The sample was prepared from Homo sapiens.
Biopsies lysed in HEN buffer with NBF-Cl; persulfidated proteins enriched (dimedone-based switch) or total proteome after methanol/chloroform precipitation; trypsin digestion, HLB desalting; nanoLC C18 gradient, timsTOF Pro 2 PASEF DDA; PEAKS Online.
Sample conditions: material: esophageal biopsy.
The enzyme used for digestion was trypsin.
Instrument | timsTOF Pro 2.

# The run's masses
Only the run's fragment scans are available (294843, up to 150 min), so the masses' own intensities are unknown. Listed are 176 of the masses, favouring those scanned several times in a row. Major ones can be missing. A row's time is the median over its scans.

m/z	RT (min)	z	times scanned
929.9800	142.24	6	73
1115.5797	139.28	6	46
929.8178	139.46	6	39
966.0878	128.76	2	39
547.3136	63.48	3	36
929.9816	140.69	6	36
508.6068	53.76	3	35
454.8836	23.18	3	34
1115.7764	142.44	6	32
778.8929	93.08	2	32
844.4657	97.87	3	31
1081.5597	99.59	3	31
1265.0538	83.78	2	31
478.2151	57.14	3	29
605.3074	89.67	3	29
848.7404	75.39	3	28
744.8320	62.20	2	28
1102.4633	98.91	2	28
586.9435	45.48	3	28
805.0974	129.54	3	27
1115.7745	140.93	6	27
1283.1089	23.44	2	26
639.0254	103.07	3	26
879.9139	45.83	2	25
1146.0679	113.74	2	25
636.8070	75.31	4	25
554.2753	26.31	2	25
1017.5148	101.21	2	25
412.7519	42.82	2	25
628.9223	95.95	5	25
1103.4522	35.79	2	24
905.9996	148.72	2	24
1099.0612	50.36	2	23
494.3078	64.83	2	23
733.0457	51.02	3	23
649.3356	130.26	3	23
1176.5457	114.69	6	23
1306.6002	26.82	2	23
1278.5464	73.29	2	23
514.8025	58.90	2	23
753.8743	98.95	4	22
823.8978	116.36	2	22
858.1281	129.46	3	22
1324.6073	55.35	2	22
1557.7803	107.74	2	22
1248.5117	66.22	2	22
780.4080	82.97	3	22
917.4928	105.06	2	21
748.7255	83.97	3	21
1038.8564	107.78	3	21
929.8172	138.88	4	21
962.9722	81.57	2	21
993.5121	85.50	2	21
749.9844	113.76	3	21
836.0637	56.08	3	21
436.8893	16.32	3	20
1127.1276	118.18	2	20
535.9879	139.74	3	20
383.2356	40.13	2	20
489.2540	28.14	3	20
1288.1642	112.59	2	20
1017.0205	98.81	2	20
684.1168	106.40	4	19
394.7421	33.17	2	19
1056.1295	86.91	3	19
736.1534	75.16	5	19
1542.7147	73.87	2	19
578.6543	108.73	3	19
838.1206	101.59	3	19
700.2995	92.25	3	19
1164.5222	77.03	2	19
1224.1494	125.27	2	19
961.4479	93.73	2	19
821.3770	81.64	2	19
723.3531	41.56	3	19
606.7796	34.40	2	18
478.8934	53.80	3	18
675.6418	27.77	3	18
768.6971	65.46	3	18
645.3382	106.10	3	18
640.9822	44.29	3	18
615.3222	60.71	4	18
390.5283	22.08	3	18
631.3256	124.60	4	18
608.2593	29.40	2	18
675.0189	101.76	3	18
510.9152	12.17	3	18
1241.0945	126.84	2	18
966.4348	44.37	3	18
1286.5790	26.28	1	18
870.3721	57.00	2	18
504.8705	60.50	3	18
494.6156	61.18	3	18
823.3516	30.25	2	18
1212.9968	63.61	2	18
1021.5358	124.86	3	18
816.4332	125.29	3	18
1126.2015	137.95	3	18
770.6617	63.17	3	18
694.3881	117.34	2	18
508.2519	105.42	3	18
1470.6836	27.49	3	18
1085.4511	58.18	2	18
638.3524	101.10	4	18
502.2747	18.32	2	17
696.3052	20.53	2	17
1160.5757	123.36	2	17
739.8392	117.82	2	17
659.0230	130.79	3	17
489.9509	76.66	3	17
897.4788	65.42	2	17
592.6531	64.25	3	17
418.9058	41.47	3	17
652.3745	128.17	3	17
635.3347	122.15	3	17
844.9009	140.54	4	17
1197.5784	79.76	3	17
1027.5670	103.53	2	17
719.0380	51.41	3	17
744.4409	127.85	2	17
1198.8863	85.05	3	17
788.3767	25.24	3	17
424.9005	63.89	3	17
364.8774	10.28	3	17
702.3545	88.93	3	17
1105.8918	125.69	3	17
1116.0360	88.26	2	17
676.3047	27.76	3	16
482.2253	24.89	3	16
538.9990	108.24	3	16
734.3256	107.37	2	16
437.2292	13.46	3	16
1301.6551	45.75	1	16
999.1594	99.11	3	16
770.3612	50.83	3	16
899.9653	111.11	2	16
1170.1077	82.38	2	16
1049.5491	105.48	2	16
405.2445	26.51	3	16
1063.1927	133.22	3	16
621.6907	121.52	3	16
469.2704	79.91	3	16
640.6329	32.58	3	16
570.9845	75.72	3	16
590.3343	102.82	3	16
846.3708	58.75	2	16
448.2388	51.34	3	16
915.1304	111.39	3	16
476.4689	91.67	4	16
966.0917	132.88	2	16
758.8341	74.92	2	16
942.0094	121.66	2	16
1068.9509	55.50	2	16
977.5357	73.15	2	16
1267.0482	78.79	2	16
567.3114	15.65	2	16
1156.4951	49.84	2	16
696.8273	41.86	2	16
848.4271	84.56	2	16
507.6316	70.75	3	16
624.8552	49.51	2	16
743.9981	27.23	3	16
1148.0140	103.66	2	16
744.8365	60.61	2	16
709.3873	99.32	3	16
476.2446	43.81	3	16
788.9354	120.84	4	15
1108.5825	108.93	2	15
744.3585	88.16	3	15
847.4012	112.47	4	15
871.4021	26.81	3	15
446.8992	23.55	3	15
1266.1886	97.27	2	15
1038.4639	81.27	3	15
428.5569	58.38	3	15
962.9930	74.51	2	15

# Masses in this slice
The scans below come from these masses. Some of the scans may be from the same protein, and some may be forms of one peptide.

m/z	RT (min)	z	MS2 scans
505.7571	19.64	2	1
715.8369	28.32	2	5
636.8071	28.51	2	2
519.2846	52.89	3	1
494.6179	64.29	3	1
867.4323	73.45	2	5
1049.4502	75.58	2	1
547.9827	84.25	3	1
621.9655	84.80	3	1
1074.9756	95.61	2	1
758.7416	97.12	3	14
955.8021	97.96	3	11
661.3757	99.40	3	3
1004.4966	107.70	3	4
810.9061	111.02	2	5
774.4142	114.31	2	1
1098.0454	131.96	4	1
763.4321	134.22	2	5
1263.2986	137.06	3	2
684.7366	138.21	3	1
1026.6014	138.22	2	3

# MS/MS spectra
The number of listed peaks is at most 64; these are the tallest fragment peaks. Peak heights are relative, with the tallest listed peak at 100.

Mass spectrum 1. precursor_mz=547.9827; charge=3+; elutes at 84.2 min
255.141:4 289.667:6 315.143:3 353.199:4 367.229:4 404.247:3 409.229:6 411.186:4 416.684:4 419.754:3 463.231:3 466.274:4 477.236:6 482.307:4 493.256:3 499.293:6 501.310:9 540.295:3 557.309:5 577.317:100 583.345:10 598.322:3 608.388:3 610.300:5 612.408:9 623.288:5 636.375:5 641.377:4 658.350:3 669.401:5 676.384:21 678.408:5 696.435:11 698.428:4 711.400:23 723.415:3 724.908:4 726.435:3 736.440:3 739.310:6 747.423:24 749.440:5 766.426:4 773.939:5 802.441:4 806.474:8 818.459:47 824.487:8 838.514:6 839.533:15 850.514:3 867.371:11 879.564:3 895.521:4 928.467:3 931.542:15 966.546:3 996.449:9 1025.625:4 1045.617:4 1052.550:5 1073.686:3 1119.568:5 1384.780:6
Assigned peaks: 255.141 is y2-17 | 409.229 is y3 | 466.274 is y9(2+) | 577.317 is y5 | 583.345 is internal PVSSVL | 598.322 is b7 | 676.384 is y6 | 711.400 is b8 | 747.423 is y7 | 806.474 is b9-18 | 818.459 is y8 | 824.487 is b9 | 895.521 is b10 | 931.542 is y9
Peptide: AGPVSSVLLAAVPAHPR (confidence 90%)
Protein: V-set and immunoglobulin domain-containing protein 10-like (VSIG10L, Q86VR7)

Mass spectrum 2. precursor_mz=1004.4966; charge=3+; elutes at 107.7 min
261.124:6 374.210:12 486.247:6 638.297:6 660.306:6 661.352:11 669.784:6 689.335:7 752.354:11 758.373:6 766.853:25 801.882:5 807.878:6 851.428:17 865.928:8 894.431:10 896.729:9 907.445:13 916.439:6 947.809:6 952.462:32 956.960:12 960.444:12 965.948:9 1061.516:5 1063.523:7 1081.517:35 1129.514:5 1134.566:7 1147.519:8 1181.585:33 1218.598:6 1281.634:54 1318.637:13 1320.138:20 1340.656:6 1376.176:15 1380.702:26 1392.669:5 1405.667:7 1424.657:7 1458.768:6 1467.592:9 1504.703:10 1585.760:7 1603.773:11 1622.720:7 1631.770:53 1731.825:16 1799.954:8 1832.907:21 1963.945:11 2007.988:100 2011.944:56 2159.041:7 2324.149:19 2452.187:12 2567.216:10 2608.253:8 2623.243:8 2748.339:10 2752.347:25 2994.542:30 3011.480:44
Assigned peaks: 261.124 is b2 | 374.210 is b3 | 661.352 is y6 | 766.853 is b13(2+) | 807.878 is b14-17(2+) | 851.428 is y7 | 865.928 is b15(2+) | 907.445 is b16-18(2+) | 916.439 is b16(2+) | 952.462 is y8 | 956.960 is b17-18(2+) | 960.444 is b9 | 1061.516 is y18-17(2+) | 1063.523 is y9-18 | 1081.517 is y9 | 1129.514 is b10-17 | 1281.634 is y11 | 1376.176 is y24(2+) | 1380.702 is y12 | 1424.657 is b25-17(2+) | 1603.773 is a14 | 1631.770 is b14 | 2324.149 is y20 | 2452.187 is y21 | 2567.216 is y22 | 2608.253 is b22 | 3011.480 is p
Peptide: M[Oxidation]LLADQGQSWKEEVVTVETW[Trp->Kynurenin]QEGSLK (confidence 90%)
Protein: Glutathione S-transferase P (GSTP1, P09211)

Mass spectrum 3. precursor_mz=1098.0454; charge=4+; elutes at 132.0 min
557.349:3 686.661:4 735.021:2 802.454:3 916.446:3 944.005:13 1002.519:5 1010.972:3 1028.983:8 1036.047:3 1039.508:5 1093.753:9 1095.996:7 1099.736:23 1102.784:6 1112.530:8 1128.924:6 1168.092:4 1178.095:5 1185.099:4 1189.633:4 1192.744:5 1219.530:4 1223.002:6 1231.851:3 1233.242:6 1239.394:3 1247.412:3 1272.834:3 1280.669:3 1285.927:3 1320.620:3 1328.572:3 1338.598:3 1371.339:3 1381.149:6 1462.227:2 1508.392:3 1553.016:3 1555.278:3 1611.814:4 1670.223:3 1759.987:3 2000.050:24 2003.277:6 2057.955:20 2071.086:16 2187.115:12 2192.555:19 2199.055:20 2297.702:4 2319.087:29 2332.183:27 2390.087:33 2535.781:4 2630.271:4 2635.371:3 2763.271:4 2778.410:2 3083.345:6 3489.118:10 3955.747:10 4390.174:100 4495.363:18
Assigned peaks: 944.005 is b16(2+) | 1028.983 is y19(2+) | 1036.047 is b18(2+) | 1381.149 is b24-17(2+) | 1611.814 is y15 | 2000.050 is b17 | 2071.086 is b18 | 2319.087 is y21 | 2390.087 is y22 | 2778.410 is b24
Peptide: LVLNRNPVNYFAEVEQIAFDPSNM[Oxidation]PPGIEASPDKM[Oxidation]LQGR (confidence 60%) or something else (confidence 40%)
Protein: Catalase (CAT, P04040), if the peptide is right

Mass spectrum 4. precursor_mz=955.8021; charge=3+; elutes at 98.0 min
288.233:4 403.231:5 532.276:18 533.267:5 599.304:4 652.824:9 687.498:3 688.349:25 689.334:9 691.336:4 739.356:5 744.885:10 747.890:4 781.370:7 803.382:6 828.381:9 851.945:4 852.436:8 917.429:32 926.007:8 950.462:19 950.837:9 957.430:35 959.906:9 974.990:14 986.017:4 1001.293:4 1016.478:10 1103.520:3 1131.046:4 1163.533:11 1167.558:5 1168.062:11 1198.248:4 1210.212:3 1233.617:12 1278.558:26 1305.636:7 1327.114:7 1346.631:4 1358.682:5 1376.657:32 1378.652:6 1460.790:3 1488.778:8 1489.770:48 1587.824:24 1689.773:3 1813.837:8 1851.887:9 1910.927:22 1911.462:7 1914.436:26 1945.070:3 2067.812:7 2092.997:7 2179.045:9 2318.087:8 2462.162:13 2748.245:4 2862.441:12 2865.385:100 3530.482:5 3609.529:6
Assigned peaks: 403.231 is y3 | 532.276 is y4 | 652.824 is b12(2+) | 688.349 is y6 | 744.885 is b14(2+) | 781.370 is y14(2+) | 803.382 is y7 | 851.945 is b16(2+) | 917.429 is y8 | 974.990 is b18(2+) | 1131.046 is y20(2+) | 1163.533 is y10 | 1167.558 is b22(2+) | 1168.062 is b22(2+) M+1 | 1233.617 is b11 | 1278.558 is y11 | 1358.682 is b13-17 | 1488.778 is b14 | 1587.824 is b15 | 2318.087 is y21 | 2865.385 is p
Peptide: TLGLYGKDQQEAALVDM[Oxidation]VNDGVEDLR (confidence 90%)
Protein: Glutathione S-transferase P (GSTP1, P09211)

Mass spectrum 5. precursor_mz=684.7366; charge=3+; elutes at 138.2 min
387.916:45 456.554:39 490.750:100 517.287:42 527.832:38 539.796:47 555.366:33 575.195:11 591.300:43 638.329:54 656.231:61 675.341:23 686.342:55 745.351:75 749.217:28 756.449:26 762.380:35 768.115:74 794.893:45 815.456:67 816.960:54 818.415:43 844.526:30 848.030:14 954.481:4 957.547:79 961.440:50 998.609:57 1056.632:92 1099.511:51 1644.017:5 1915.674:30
Assigned peaks: 815.456 is y15(2+) | 844.526 is b8 | 957.547 is y8 | 998.609 is b10
Peptide: LPLVPIPNPGPPTSLVVWR (confidence 60%) or something else (confidence 40%)
Protein: V-set and immunoglobulin domain-containing protein 10-like (VSIG10L, Q86VR7), if the peptide is right

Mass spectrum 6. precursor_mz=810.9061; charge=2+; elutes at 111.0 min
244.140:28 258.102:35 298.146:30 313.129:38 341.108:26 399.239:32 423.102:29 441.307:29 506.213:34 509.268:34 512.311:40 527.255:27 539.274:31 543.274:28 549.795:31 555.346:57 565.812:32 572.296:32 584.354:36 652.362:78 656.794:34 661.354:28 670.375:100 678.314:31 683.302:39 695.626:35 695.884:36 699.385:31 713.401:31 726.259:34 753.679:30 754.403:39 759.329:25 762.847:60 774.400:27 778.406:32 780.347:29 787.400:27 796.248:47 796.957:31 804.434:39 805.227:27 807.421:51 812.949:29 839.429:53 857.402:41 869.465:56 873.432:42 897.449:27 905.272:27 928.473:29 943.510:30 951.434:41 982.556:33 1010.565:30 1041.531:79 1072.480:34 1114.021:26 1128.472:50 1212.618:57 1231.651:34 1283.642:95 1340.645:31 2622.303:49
Assigned peaks: 512.311 is b5 | 652.362 is b7-18 | 670.375 is b7 | 869.465 is b9 | 951.434 is y9 | 982.556 is b10 | 1212.618 is b12 | 1283.642 is b13 | 1340.645 is b14
Peptide: GVLELASAQLDDAGVY (confidence 90%)
Protein: V-set and immunoglobulin domain-containing protein 10-like (VSIG10L, Q86VR7)

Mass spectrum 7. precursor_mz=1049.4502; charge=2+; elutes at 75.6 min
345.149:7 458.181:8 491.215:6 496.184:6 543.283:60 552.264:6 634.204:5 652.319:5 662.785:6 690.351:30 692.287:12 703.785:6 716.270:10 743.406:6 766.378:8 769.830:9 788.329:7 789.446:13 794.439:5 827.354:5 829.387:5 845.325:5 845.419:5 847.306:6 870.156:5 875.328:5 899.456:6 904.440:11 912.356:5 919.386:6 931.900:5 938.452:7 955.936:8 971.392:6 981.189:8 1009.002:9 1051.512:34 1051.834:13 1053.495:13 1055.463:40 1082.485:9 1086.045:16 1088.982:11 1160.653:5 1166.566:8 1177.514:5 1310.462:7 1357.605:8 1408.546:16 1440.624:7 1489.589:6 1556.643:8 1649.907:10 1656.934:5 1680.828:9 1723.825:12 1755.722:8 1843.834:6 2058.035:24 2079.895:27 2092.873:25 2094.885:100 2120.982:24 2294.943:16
Assigned peaks: 458.181 is b5 | 543.283 is y5 | 690.351 is y6 | 716.270 is b7 | 845.325 is b8 | 904.440 is y8 | 1051.512 is y9 | 1166.566 is y10 | 1408.546 is b13
Peptide: AEGEAEEESDFDVFPSSPR (confidence 90%)
Protein: Hsp90 co-chaperone Cdc37-like 1 (CDC37L1, Q7L3B6)

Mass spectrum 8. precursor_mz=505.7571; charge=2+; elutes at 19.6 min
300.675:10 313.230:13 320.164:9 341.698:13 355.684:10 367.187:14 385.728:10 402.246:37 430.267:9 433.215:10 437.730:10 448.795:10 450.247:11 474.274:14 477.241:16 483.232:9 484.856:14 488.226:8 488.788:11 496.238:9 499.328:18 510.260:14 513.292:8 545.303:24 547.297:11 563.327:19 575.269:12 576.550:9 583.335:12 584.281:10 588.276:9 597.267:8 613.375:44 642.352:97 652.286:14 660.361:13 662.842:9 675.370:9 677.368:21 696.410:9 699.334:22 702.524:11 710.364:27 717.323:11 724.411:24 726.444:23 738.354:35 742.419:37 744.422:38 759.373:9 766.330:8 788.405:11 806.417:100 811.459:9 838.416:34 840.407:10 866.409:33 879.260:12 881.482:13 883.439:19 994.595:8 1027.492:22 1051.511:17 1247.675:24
Assigned peaks: 433.215 is y3-17 | 450.247 is y3 | 477.241 is y7(2+) | 499.328 is y4-64 | 563.327 is y4 | 613.375 is y5-64 | 677.368 is y5 | 788.405 is y6-18 | 806.417 is y6
Peptide: GFENIM[Oxidation]KR (confidence 99%)
Protein: Transmembrane protein 214 (TMEM214, Q6NUQ4)

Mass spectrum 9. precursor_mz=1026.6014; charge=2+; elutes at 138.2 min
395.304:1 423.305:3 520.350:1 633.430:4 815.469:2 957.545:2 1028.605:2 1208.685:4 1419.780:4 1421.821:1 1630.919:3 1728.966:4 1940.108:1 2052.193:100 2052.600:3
Assigned peaks: 395.304 is a4 | 423.305 is b4 | 520.350 is b5 | 633.430 is b6 | 815.469 is y15(2+) | 957.545 is y8 | 1208.685 is y11 | 1419.780 is y13 | 1728.966 is y16 | 2052.193 is p
Peptide: LPLVPIPNPGPPTSLVVWR (confidence 90%)
Protein: V-set and immunoglobulin domain-containing protein 10-like (VSIG10L, Q86VR7)

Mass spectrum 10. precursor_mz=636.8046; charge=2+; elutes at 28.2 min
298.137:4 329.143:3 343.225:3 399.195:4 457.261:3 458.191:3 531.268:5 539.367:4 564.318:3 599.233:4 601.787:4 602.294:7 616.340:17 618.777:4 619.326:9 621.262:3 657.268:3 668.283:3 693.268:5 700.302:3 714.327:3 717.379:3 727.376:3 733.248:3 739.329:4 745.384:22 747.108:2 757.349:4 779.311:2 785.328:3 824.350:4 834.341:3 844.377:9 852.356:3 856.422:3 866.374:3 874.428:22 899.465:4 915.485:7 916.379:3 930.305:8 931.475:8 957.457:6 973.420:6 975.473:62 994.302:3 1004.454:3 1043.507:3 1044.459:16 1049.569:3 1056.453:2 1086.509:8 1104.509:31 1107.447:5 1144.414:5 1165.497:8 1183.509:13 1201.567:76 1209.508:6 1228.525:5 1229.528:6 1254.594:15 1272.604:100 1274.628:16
Assigned peaks: 298.137 is b3 | 329.143 is internal EGAA | 399.195 is b4 | 616.340 is y6 | 657.268 is b6 | 727.376 is y7-18 | 745.384 is y7 | 785.328 is b8 | 856.422 is y8-18 | 874.428 is y8 | 957.457 is y9-18 | 975.473 is y9 | 1086.509 is y10-18 | 1104.509 is y10 | 1201.567 is y11 | 1272.604 is p
Peptide: APETEEGAAELR (confidence 99%)
Protein: V-set and immunoglobulin domain-containing protein 10-like (VSIG10L, Q86VR7)

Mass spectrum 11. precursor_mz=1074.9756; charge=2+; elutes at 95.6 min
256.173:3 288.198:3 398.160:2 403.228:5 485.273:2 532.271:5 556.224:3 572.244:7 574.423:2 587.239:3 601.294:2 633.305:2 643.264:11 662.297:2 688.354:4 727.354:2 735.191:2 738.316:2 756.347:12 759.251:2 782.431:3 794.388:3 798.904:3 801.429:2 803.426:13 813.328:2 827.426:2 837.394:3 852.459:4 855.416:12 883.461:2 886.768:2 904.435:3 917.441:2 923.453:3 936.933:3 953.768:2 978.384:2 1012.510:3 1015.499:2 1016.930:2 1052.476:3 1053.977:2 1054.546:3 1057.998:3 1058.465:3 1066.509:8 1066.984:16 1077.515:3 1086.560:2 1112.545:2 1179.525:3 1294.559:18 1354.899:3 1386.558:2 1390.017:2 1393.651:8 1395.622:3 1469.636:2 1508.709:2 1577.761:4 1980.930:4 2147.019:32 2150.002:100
Against scan 4, this peptide measures about 716.45 Da lighter. Shared peaks include that scan's y3, y4, y6 and y8.
Assigned peaks: 288.198 is y2 | 403.228 is y3 | 532.271 is y4 | 643.264 is b6 | 688.354 is y6 | 756.347 is b7 | 827.426 is a8 | 837.394 is b8-18 | 855.416 is b8 | 917.441 is y8 | 1179.525 is y10 | 1294.559 is y11 | 1393.651 is y12 | 1577.761 is y14
Peptide: DQQEAALVDM[Dioxidation]VNDGVEDLR (confidence 90%)
Protein: Glutathione S-transferase P (GSTP1, P09211)

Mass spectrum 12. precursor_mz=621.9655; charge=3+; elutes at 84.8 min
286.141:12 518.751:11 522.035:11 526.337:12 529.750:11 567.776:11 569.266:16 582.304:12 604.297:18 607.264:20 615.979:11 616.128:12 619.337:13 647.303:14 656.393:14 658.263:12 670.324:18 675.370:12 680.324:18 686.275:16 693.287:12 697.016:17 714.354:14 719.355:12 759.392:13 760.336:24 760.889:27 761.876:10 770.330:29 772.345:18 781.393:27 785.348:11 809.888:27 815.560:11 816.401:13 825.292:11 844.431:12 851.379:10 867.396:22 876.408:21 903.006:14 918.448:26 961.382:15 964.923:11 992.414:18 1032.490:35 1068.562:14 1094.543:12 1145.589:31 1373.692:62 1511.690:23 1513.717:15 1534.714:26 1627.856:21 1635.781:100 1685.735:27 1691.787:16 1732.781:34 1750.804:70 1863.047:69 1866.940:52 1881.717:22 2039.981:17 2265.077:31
Assigned peaks: 604.297 is b5 | 615.979 is p-18(3+) | 760.889 is y11(2+) | 772.345 is b12-17(2+) | 781.393 is y5 | 809.888 is y12-17(2+) | 867.396 is y13-17(2+) | 918.448 is y6 | 1032.490 is y7 | 1145.589 is y8 | 1373.692 is y10 | 1635.781 is y12 | 1732.781 is y13-18 | 1750.804 is y13
Peptide: LDDFLDLNHKYWER (confidence 99%)
Protein: Ubiquitin-like domain-containing CTD phosphatase 1 (UBLCP1, Q8WVY7)

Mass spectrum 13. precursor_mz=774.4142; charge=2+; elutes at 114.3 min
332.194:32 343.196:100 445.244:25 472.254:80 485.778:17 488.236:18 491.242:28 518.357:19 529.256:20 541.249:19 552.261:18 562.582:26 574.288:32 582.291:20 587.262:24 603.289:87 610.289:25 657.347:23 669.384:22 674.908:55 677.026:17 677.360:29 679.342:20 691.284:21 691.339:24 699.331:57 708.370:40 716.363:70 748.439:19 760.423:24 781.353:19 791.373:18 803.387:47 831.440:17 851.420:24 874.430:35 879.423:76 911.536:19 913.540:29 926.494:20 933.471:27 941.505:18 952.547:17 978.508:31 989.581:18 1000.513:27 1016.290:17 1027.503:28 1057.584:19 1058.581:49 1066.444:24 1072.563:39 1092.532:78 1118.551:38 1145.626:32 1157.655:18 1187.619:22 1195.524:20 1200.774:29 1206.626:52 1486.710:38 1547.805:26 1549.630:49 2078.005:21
Assigned peaks: 332.194 is b3 | 343.196 is y3 | 472.254 is b5-18 | 669.384 is y6 | 716.363 is b7 | 879.423 is b8 | 978.508 is b9 | 1092.532 is b10 | 1187.619 is b11-18 | 1547.805 is p
Peptide: AFLASPEYVNLPIN (confidence 75%) or something else (confidence 25%)
Protein: Glutathione S-transferase P (GSTP1, P09211), if the peptide is right

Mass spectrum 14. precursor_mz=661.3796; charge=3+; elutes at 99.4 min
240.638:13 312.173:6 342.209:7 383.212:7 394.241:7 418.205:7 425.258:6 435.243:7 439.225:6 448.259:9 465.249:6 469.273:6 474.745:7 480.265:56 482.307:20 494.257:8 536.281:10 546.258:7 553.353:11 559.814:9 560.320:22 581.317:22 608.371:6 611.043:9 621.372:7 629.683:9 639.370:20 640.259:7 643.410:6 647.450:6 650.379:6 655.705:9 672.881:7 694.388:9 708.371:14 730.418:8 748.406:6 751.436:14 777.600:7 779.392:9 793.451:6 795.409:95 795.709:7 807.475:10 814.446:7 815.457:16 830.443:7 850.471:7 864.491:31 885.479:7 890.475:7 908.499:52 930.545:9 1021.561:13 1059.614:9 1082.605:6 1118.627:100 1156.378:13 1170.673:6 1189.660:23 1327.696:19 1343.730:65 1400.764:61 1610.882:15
Assigned peaks: 240.638 is y4(2+) | 312.173 is y2 | 383.212 is y3 | 394.241 is b5-18 | 469.273 is b6 | 480.265 is y4 | 559.814 is y10(2+) | 621.372 is b8-18 | 639.370 is b8 | 655.705 is p-17(3+) | 708.371 is y6 | 748.406 is y15-18(2+) | 793.451 is b10 | 795.409 is y7 | 814.446 is y17(2+) | 864.491 is b11 | 885.479 is y19(2+) | 890.475 is y8-18 | 908.499 is y8 | 1021.561 is y9 | 1118.627 is y10 | 1189.660 is y11 | 1343.730 is y13 | 1400.764 is y14 | 1610.882 is y17-17
Peptide: VLAAGGLGPGAPLISLDPAHR (confidence 99%)
Protein: V-set and immunoglobulin domain-containing protein 10-like (VSIG10L, Q86VR7)

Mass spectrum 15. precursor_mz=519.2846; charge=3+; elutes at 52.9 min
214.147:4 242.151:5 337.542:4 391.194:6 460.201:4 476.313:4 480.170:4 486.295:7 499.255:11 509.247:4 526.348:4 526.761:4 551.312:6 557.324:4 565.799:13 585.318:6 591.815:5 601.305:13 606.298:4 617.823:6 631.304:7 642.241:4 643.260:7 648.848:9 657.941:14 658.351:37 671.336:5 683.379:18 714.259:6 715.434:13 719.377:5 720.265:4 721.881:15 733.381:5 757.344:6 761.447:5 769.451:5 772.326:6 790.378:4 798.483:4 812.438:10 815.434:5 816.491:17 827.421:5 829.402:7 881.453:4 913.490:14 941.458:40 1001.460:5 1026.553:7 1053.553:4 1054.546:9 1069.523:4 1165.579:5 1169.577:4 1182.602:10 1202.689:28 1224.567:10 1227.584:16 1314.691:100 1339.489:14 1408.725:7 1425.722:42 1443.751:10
Assigned peaks: 242.151 is b2 | 499.255 is internal IRND | 509.247 is y8(2+) | 565.799 is y9(2+) | 591.815 is b10(2+) | 601.305 is y10(2+) | 648.848 is y11-18(2+) | 721.881 is y12(2+) | 1053.553 is b9 | 1165.579 is b10-17 | 1182.602 is b10 | 1314.691 is y11 | 1425.722 is y12-17
Peptide: LQLAIRNDEELNK (confidence 99%)
Protein: Histone H2A type 1-D (H2AC7, P20671) (or a close relative)

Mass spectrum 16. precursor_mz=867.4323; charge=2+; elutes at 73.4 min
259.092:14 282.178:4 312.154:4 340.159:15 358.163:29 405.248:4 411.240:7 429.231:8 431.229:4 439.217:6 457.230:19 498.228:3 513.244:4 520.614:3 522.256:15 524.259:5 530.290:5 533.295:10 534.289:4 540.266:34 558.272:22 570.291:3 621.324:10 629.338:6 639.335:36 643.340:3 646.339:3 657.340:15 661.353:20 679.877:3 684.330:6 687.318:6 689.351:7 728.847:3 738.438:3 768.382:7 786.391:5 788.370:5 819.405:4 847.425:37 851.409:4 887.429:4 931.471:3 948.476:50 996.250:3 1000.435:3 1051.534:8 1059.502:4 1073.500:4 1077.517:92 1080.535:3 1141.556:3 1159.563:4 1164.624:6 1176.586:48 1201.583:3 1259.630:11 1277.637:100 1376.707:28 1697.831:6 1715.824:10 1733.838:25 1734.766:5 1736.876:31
Assigned peaks: 259.092 is b2 | 358.163 is b3 | 429.231 is a4 | 439.217 is b4-18 | 457.230 is b4 | 533.295 is y5 | 540.266 is b5-18 | 558.272 is b5 | 639.335 is y11(2+) | 643.340 is y6-18 | 657.340 is b6 | 661.353 is y6 | 768.382 is b7-18 | 786.391 is b7 | 847.425 is y7 | 887.429 is b8 | 948.476 is y8 | 1059.502 is y9-18 | 1073.500 is b9 | 1077.517 is y9 | 1159.563 is y10-17 | 1176.586 is y10 | 1201.583 is b10 | 1259.630 is y11-18 | 1277.637 is y11 | 1376.707 is y12
Peptide: EEVVTVETWQEGSLK (confidence 99%)
Protein: Glutathione S-transferase P (GSTP1, P09211)

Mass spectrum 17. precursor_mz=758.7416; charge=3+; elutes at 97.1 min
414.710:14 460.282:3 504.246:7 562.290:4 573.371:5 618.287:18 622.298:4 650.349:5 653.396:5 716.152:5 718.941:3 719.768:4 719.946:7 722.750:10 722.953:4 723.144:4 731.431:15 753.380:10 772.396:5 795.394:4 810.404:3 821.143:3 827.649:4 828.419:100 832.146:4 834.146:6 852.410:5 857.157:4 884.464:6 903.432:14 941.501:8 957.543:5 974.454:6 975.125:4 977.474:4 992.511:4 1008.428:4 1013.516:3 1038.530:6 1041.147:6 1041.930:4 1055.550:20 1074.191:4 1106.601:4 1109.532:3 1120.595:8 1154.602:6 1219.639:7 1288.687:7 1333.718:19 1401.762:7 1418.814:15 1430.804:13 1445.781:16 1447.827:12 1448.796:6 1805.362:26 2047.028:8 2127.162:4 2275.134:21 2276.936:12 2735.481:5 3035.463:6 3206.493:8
Assigned peaks: 414.710 is y8(2+) | 504.246 is y5 | 573.371 is b5 | 618.287 is y6 | 731.431 is b7 | 772.396 is y14(2+) | 828.419 is y8 | 941.501 is y9 | 957.543 is b9 | 1038.530 is y10-17 | 1055.550 is y10 | 1120.595 is b10 | 1154.602 is y11 | 1333.718 is b12
Peptide: LKAFLASPEYVNLPINGN[Deamidated]GKQ (confidence 75%) or LKAFLASPEYVNLPINGNGKQ[Deamidated] (confidence 10%) or something else (confidence 15%)
Protein: Glutathione S-transferase P (GSTP1, P09211)

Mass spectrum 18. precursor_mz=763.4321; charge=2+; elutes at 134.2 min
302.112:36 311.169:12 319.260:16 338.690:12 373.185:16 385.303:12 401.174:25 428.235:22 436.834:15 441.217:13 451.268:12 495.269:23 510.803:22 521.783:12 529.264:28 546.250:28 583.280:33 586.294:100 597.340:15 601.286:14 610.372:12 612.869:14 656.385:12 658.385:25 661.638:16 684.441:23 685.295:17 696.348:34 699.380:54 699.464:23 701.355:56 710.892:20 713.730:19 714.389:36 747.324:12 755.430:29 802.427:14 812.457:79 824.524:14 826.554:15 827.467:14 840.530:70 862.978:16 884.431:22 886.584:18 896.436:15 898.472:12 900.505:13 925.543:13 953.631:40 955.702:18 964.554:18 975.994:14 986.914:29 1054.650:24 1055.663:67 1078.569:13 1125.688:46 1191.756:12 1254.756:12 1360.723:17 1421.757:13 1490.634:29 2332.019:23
Assigned peaks: 302.112 is b2 | 373.185 is a3 | 401.174 is b3 | 529.264 is y4 | 583.280 is b5-18 | 586.294 is y5 | 612.869 is y11(2+) | 699.380 is y6 | 714.389 is b6 | 812.457 is y7 | 827.467 is b7 | 925.543 is y8
Peptide: DWVSLLILGPQER (confidence 90%)
Protein: V-set and immunoglobulin domain-containing protein 10-like (VSIG10L, Q86VR7)

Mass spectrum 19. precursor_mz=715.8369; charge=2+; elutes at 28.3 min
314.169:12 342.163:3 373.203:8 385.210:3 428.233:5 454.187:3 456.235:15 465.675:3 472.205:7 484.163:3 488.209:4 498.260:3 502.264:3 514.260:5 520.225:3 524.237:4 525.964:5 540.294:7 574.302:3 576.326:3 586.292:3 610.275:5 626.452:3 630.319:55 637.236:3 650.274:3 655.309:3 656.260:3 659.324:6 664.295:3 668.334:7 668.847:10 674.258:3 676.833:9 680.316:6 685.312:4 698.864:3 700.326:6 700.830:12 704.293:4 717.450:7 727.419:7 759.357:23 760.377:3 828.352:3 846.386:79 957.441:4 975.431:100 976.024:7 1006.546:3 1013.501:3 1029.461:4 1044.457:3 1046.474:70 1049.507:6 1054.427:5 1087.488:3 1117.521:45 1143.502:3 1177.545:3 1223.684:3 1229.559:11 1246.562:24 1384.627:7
Assigned peaks: 314.169 is b3 | 385.210 is b4 | 502.264 is y4 | 630.319 is y6 | 680.316 is y13(2+) | 759.357 is y7 | 846.386 is y8 | 957.441 is y9-18 | 975.431 is y9 | 1029.461 is y10-17 | 1046.474 is y10 | 1117.521 is y11 | 1246.562 is y12
Peptide: ALEAAESEGAETPR (confidence 99%)
Protein: V-set and immunoglobulin domain-containing protein 10-like (VSIG10L, Q86VR7)

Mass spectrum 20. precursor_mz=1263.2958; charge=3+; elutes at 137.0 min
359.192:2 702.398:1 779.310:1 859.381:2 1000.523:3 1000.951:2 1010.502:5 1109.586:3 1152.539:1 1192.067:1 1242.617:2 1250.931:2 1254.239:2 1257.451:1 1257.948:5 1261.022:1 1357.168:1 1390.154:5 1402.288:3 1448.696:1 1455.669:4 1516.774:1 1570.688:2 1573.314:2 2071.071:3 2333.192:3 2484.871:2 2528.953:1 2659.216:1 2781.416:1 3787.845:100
Assigned peaks: 359.192 is y3 | 859.381 is y16(2+) | 1000.523 is b17(2+) | 1010.502 is y10 | 1109.586 is b19(2+) | 1455.669 is y14 | 1570.688 is y15 | 2071.071 is b18 | 2333.192 is b20 | 3787.845 is p
Peptide: LVLNRNPVNYFAEVEQIAFDPSNM[Oxidation]PPGIEASPDK (confidence 60%) or something else (confidence 40%)
Protein: Catalase (CAT, P04040), if the peptide is right

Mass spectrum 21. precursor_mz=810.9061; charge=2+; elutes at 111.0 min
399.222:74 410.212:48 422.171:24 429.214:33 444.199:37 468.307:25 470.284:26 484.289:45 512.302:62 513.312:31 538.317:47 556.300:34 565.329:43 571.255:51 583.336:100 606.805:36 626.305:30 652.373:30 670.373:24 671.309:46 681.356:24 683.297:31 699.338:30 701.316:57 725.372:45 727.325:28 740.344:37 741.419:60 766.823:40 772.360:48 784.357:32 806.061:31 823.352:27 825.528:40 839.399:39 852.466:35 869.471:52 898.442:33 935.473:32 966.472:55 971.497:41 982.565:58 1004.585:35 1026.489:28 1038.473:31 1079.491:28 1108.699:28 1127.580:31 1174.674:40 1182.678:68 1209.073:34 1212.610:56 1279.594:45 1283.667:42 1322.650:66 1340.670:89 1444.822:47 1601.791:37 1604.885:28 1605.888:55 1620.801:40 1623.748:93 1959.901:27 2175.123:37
The same precursor as scan 6 and at about the same time. Recurring here: that scan's b5, b7, b9, b10, b12, b13 and b14.
Assigned peaks: 399.222 is b4 | 512.302 is b5 | 565.329 is b6-18 | 583.336 is b6 | 652.373 is b7-18 | 670.373 is b7 | 741.419 is b8 | 869.471 is b9 | 982.565 is b10 | 1038.473 is y10 | 1212.610 is b12 | 1283.667 is b13 | 1322.650 is b14-18 | 1340.670 is b14 | 1620.801 is p
Peptide: GVLELASAQLDDAGVY (confidence 99%)
Protein: V-set and immunoglobulin domain-containing protein 10-like (VSIG10L, Q86VR7)

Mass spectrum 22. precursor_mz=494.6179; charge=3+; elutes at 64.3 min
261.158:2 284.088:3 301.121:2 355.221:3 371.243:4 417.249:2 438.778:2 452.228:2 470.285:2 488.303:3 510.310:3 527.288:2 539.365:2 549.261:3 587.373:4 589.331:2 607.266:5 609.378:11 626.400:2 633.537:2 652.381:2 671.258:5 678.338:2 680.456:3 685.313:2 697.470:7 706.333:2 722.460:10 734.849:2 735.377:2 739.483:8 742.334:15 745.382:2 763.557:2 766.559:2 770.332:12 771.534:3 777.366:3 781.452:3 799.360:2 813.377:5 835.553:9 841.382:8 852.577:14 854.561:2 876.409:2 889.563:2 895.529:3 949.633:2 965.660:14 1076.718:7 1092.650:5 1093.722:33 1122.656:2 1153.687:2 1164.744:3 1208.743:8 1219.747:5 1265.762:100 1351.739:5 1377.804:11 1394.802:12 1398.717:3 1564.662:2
Assigned peaks: 371.243 is y3 | 510.310 is y4-17 | 609.378 is y5-17 | 626.400 is y5 | 722.460 is y6-17 | 739.483 is y6 | 835.553 is y7-17 | 852.577 is y7 | 965.660 is y8 | 1093.722 is y9 | 1208.743 is y10 | 1265.762 is y11 | 1377.804 is y12-17 | 1394.802 is y12
Peptide: SEGDQLLIVRPVR (confidence 99%)
Protein: V-set and immunoglobulin domain-containing protein 10-like (VSIG10L, Q86VR7)

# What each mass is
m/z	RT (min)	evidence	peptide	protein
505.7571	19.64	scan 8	GFENIM[Oxidation]KR	TMEM214
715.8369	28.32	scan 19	ALEAAESEGAETPR	VSIG10L
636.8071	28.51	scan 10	APETEEGAAELR	VSIG10L
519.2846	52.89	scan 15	LQLAIRNDEELNK	H2AC7 (or a close relative)
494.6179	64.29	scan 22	SEGDQLLIVRPVR	VSIG10L
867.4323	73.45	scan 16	EEVVTVETWQEGSLK	GSTP1
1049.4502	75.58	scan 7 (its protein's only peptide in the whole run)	AEGEAEEESDFDVFPSSPR	CDC37L1 (rests on one peptide)
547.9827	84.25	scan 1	AGPVSSVLLAAVPAHPR	VSIG10L
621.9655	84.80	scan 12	LDDFLDLNHKYWER	UBLCP1
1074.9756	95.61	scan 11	DQQEAALVDM[Dioxidation]VNDGVEDLR	GSTP1
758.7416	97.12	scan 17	LKAFLASPEYVNLPINGN[Deamidated]GKQ (site uncertain)	GSTP1
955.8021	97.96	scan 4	TLGLYGKDQQEAALVDM[Oxidation]VNDGVEDLR	GSTP1
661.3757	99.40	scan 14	VLAAGGLGPGAPLISLDPAHR	VSIG10L
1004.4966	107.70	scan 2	M[Oxidation]LLADQGQSWKEEVVTVETW[Trp->Kynurenin]QEGSLK	GSTP1
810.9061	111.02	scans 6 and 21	GVLELASAQLDDAGVY	VSIG10L
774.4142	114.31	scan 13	AFLASPEYVNLPIN (uncertain)	GSTP1, if the peptide is right
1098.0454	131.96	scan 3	LVLNRNPVNYFAEVEQIAFDPSNM[Oxidation]PPGIEASPDKM[Oxidation]LQGR (uncertain)	CAT, if the peptide is right
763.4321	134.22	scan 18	DWVSLLILGPQER	VSIG10L
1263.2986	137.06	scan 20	LVLNRNPVNYFAEVEQIAFDPSNM[Oxidation]PPGIEASPDK (uncertain)	CAT, if the peptide is right
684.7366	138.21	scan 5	LPLVPIPNPGPPTSLVVWR (uncertain)	VSIG10L, if the peptide is right
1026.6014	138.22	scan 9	LPLVPIPNPGPPTSLVVWR	VSIG10L

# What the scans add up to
- Scans 1, 6, 9, 10, 14, 18, 19, 21 and 22: 8 peptides of V-set and immunoglobulin domain-containing protein 10-like (VSIG10L, Q86VR7). These scans cover residues 209-227, 232-252, 262-277, 310-321, 342-355, 358-370, 537-553 and 719-731 of its 867 residues. Scan 5 may belong here too.
- Scans 2, 4, 11, 16 and 17: 5 peptides of Glutathione S-transferase P (GSTP1, P09211). These scans cover residues 20-45, 76-101 and 190-210 of its 210 residues. Scan 13 may belong here too.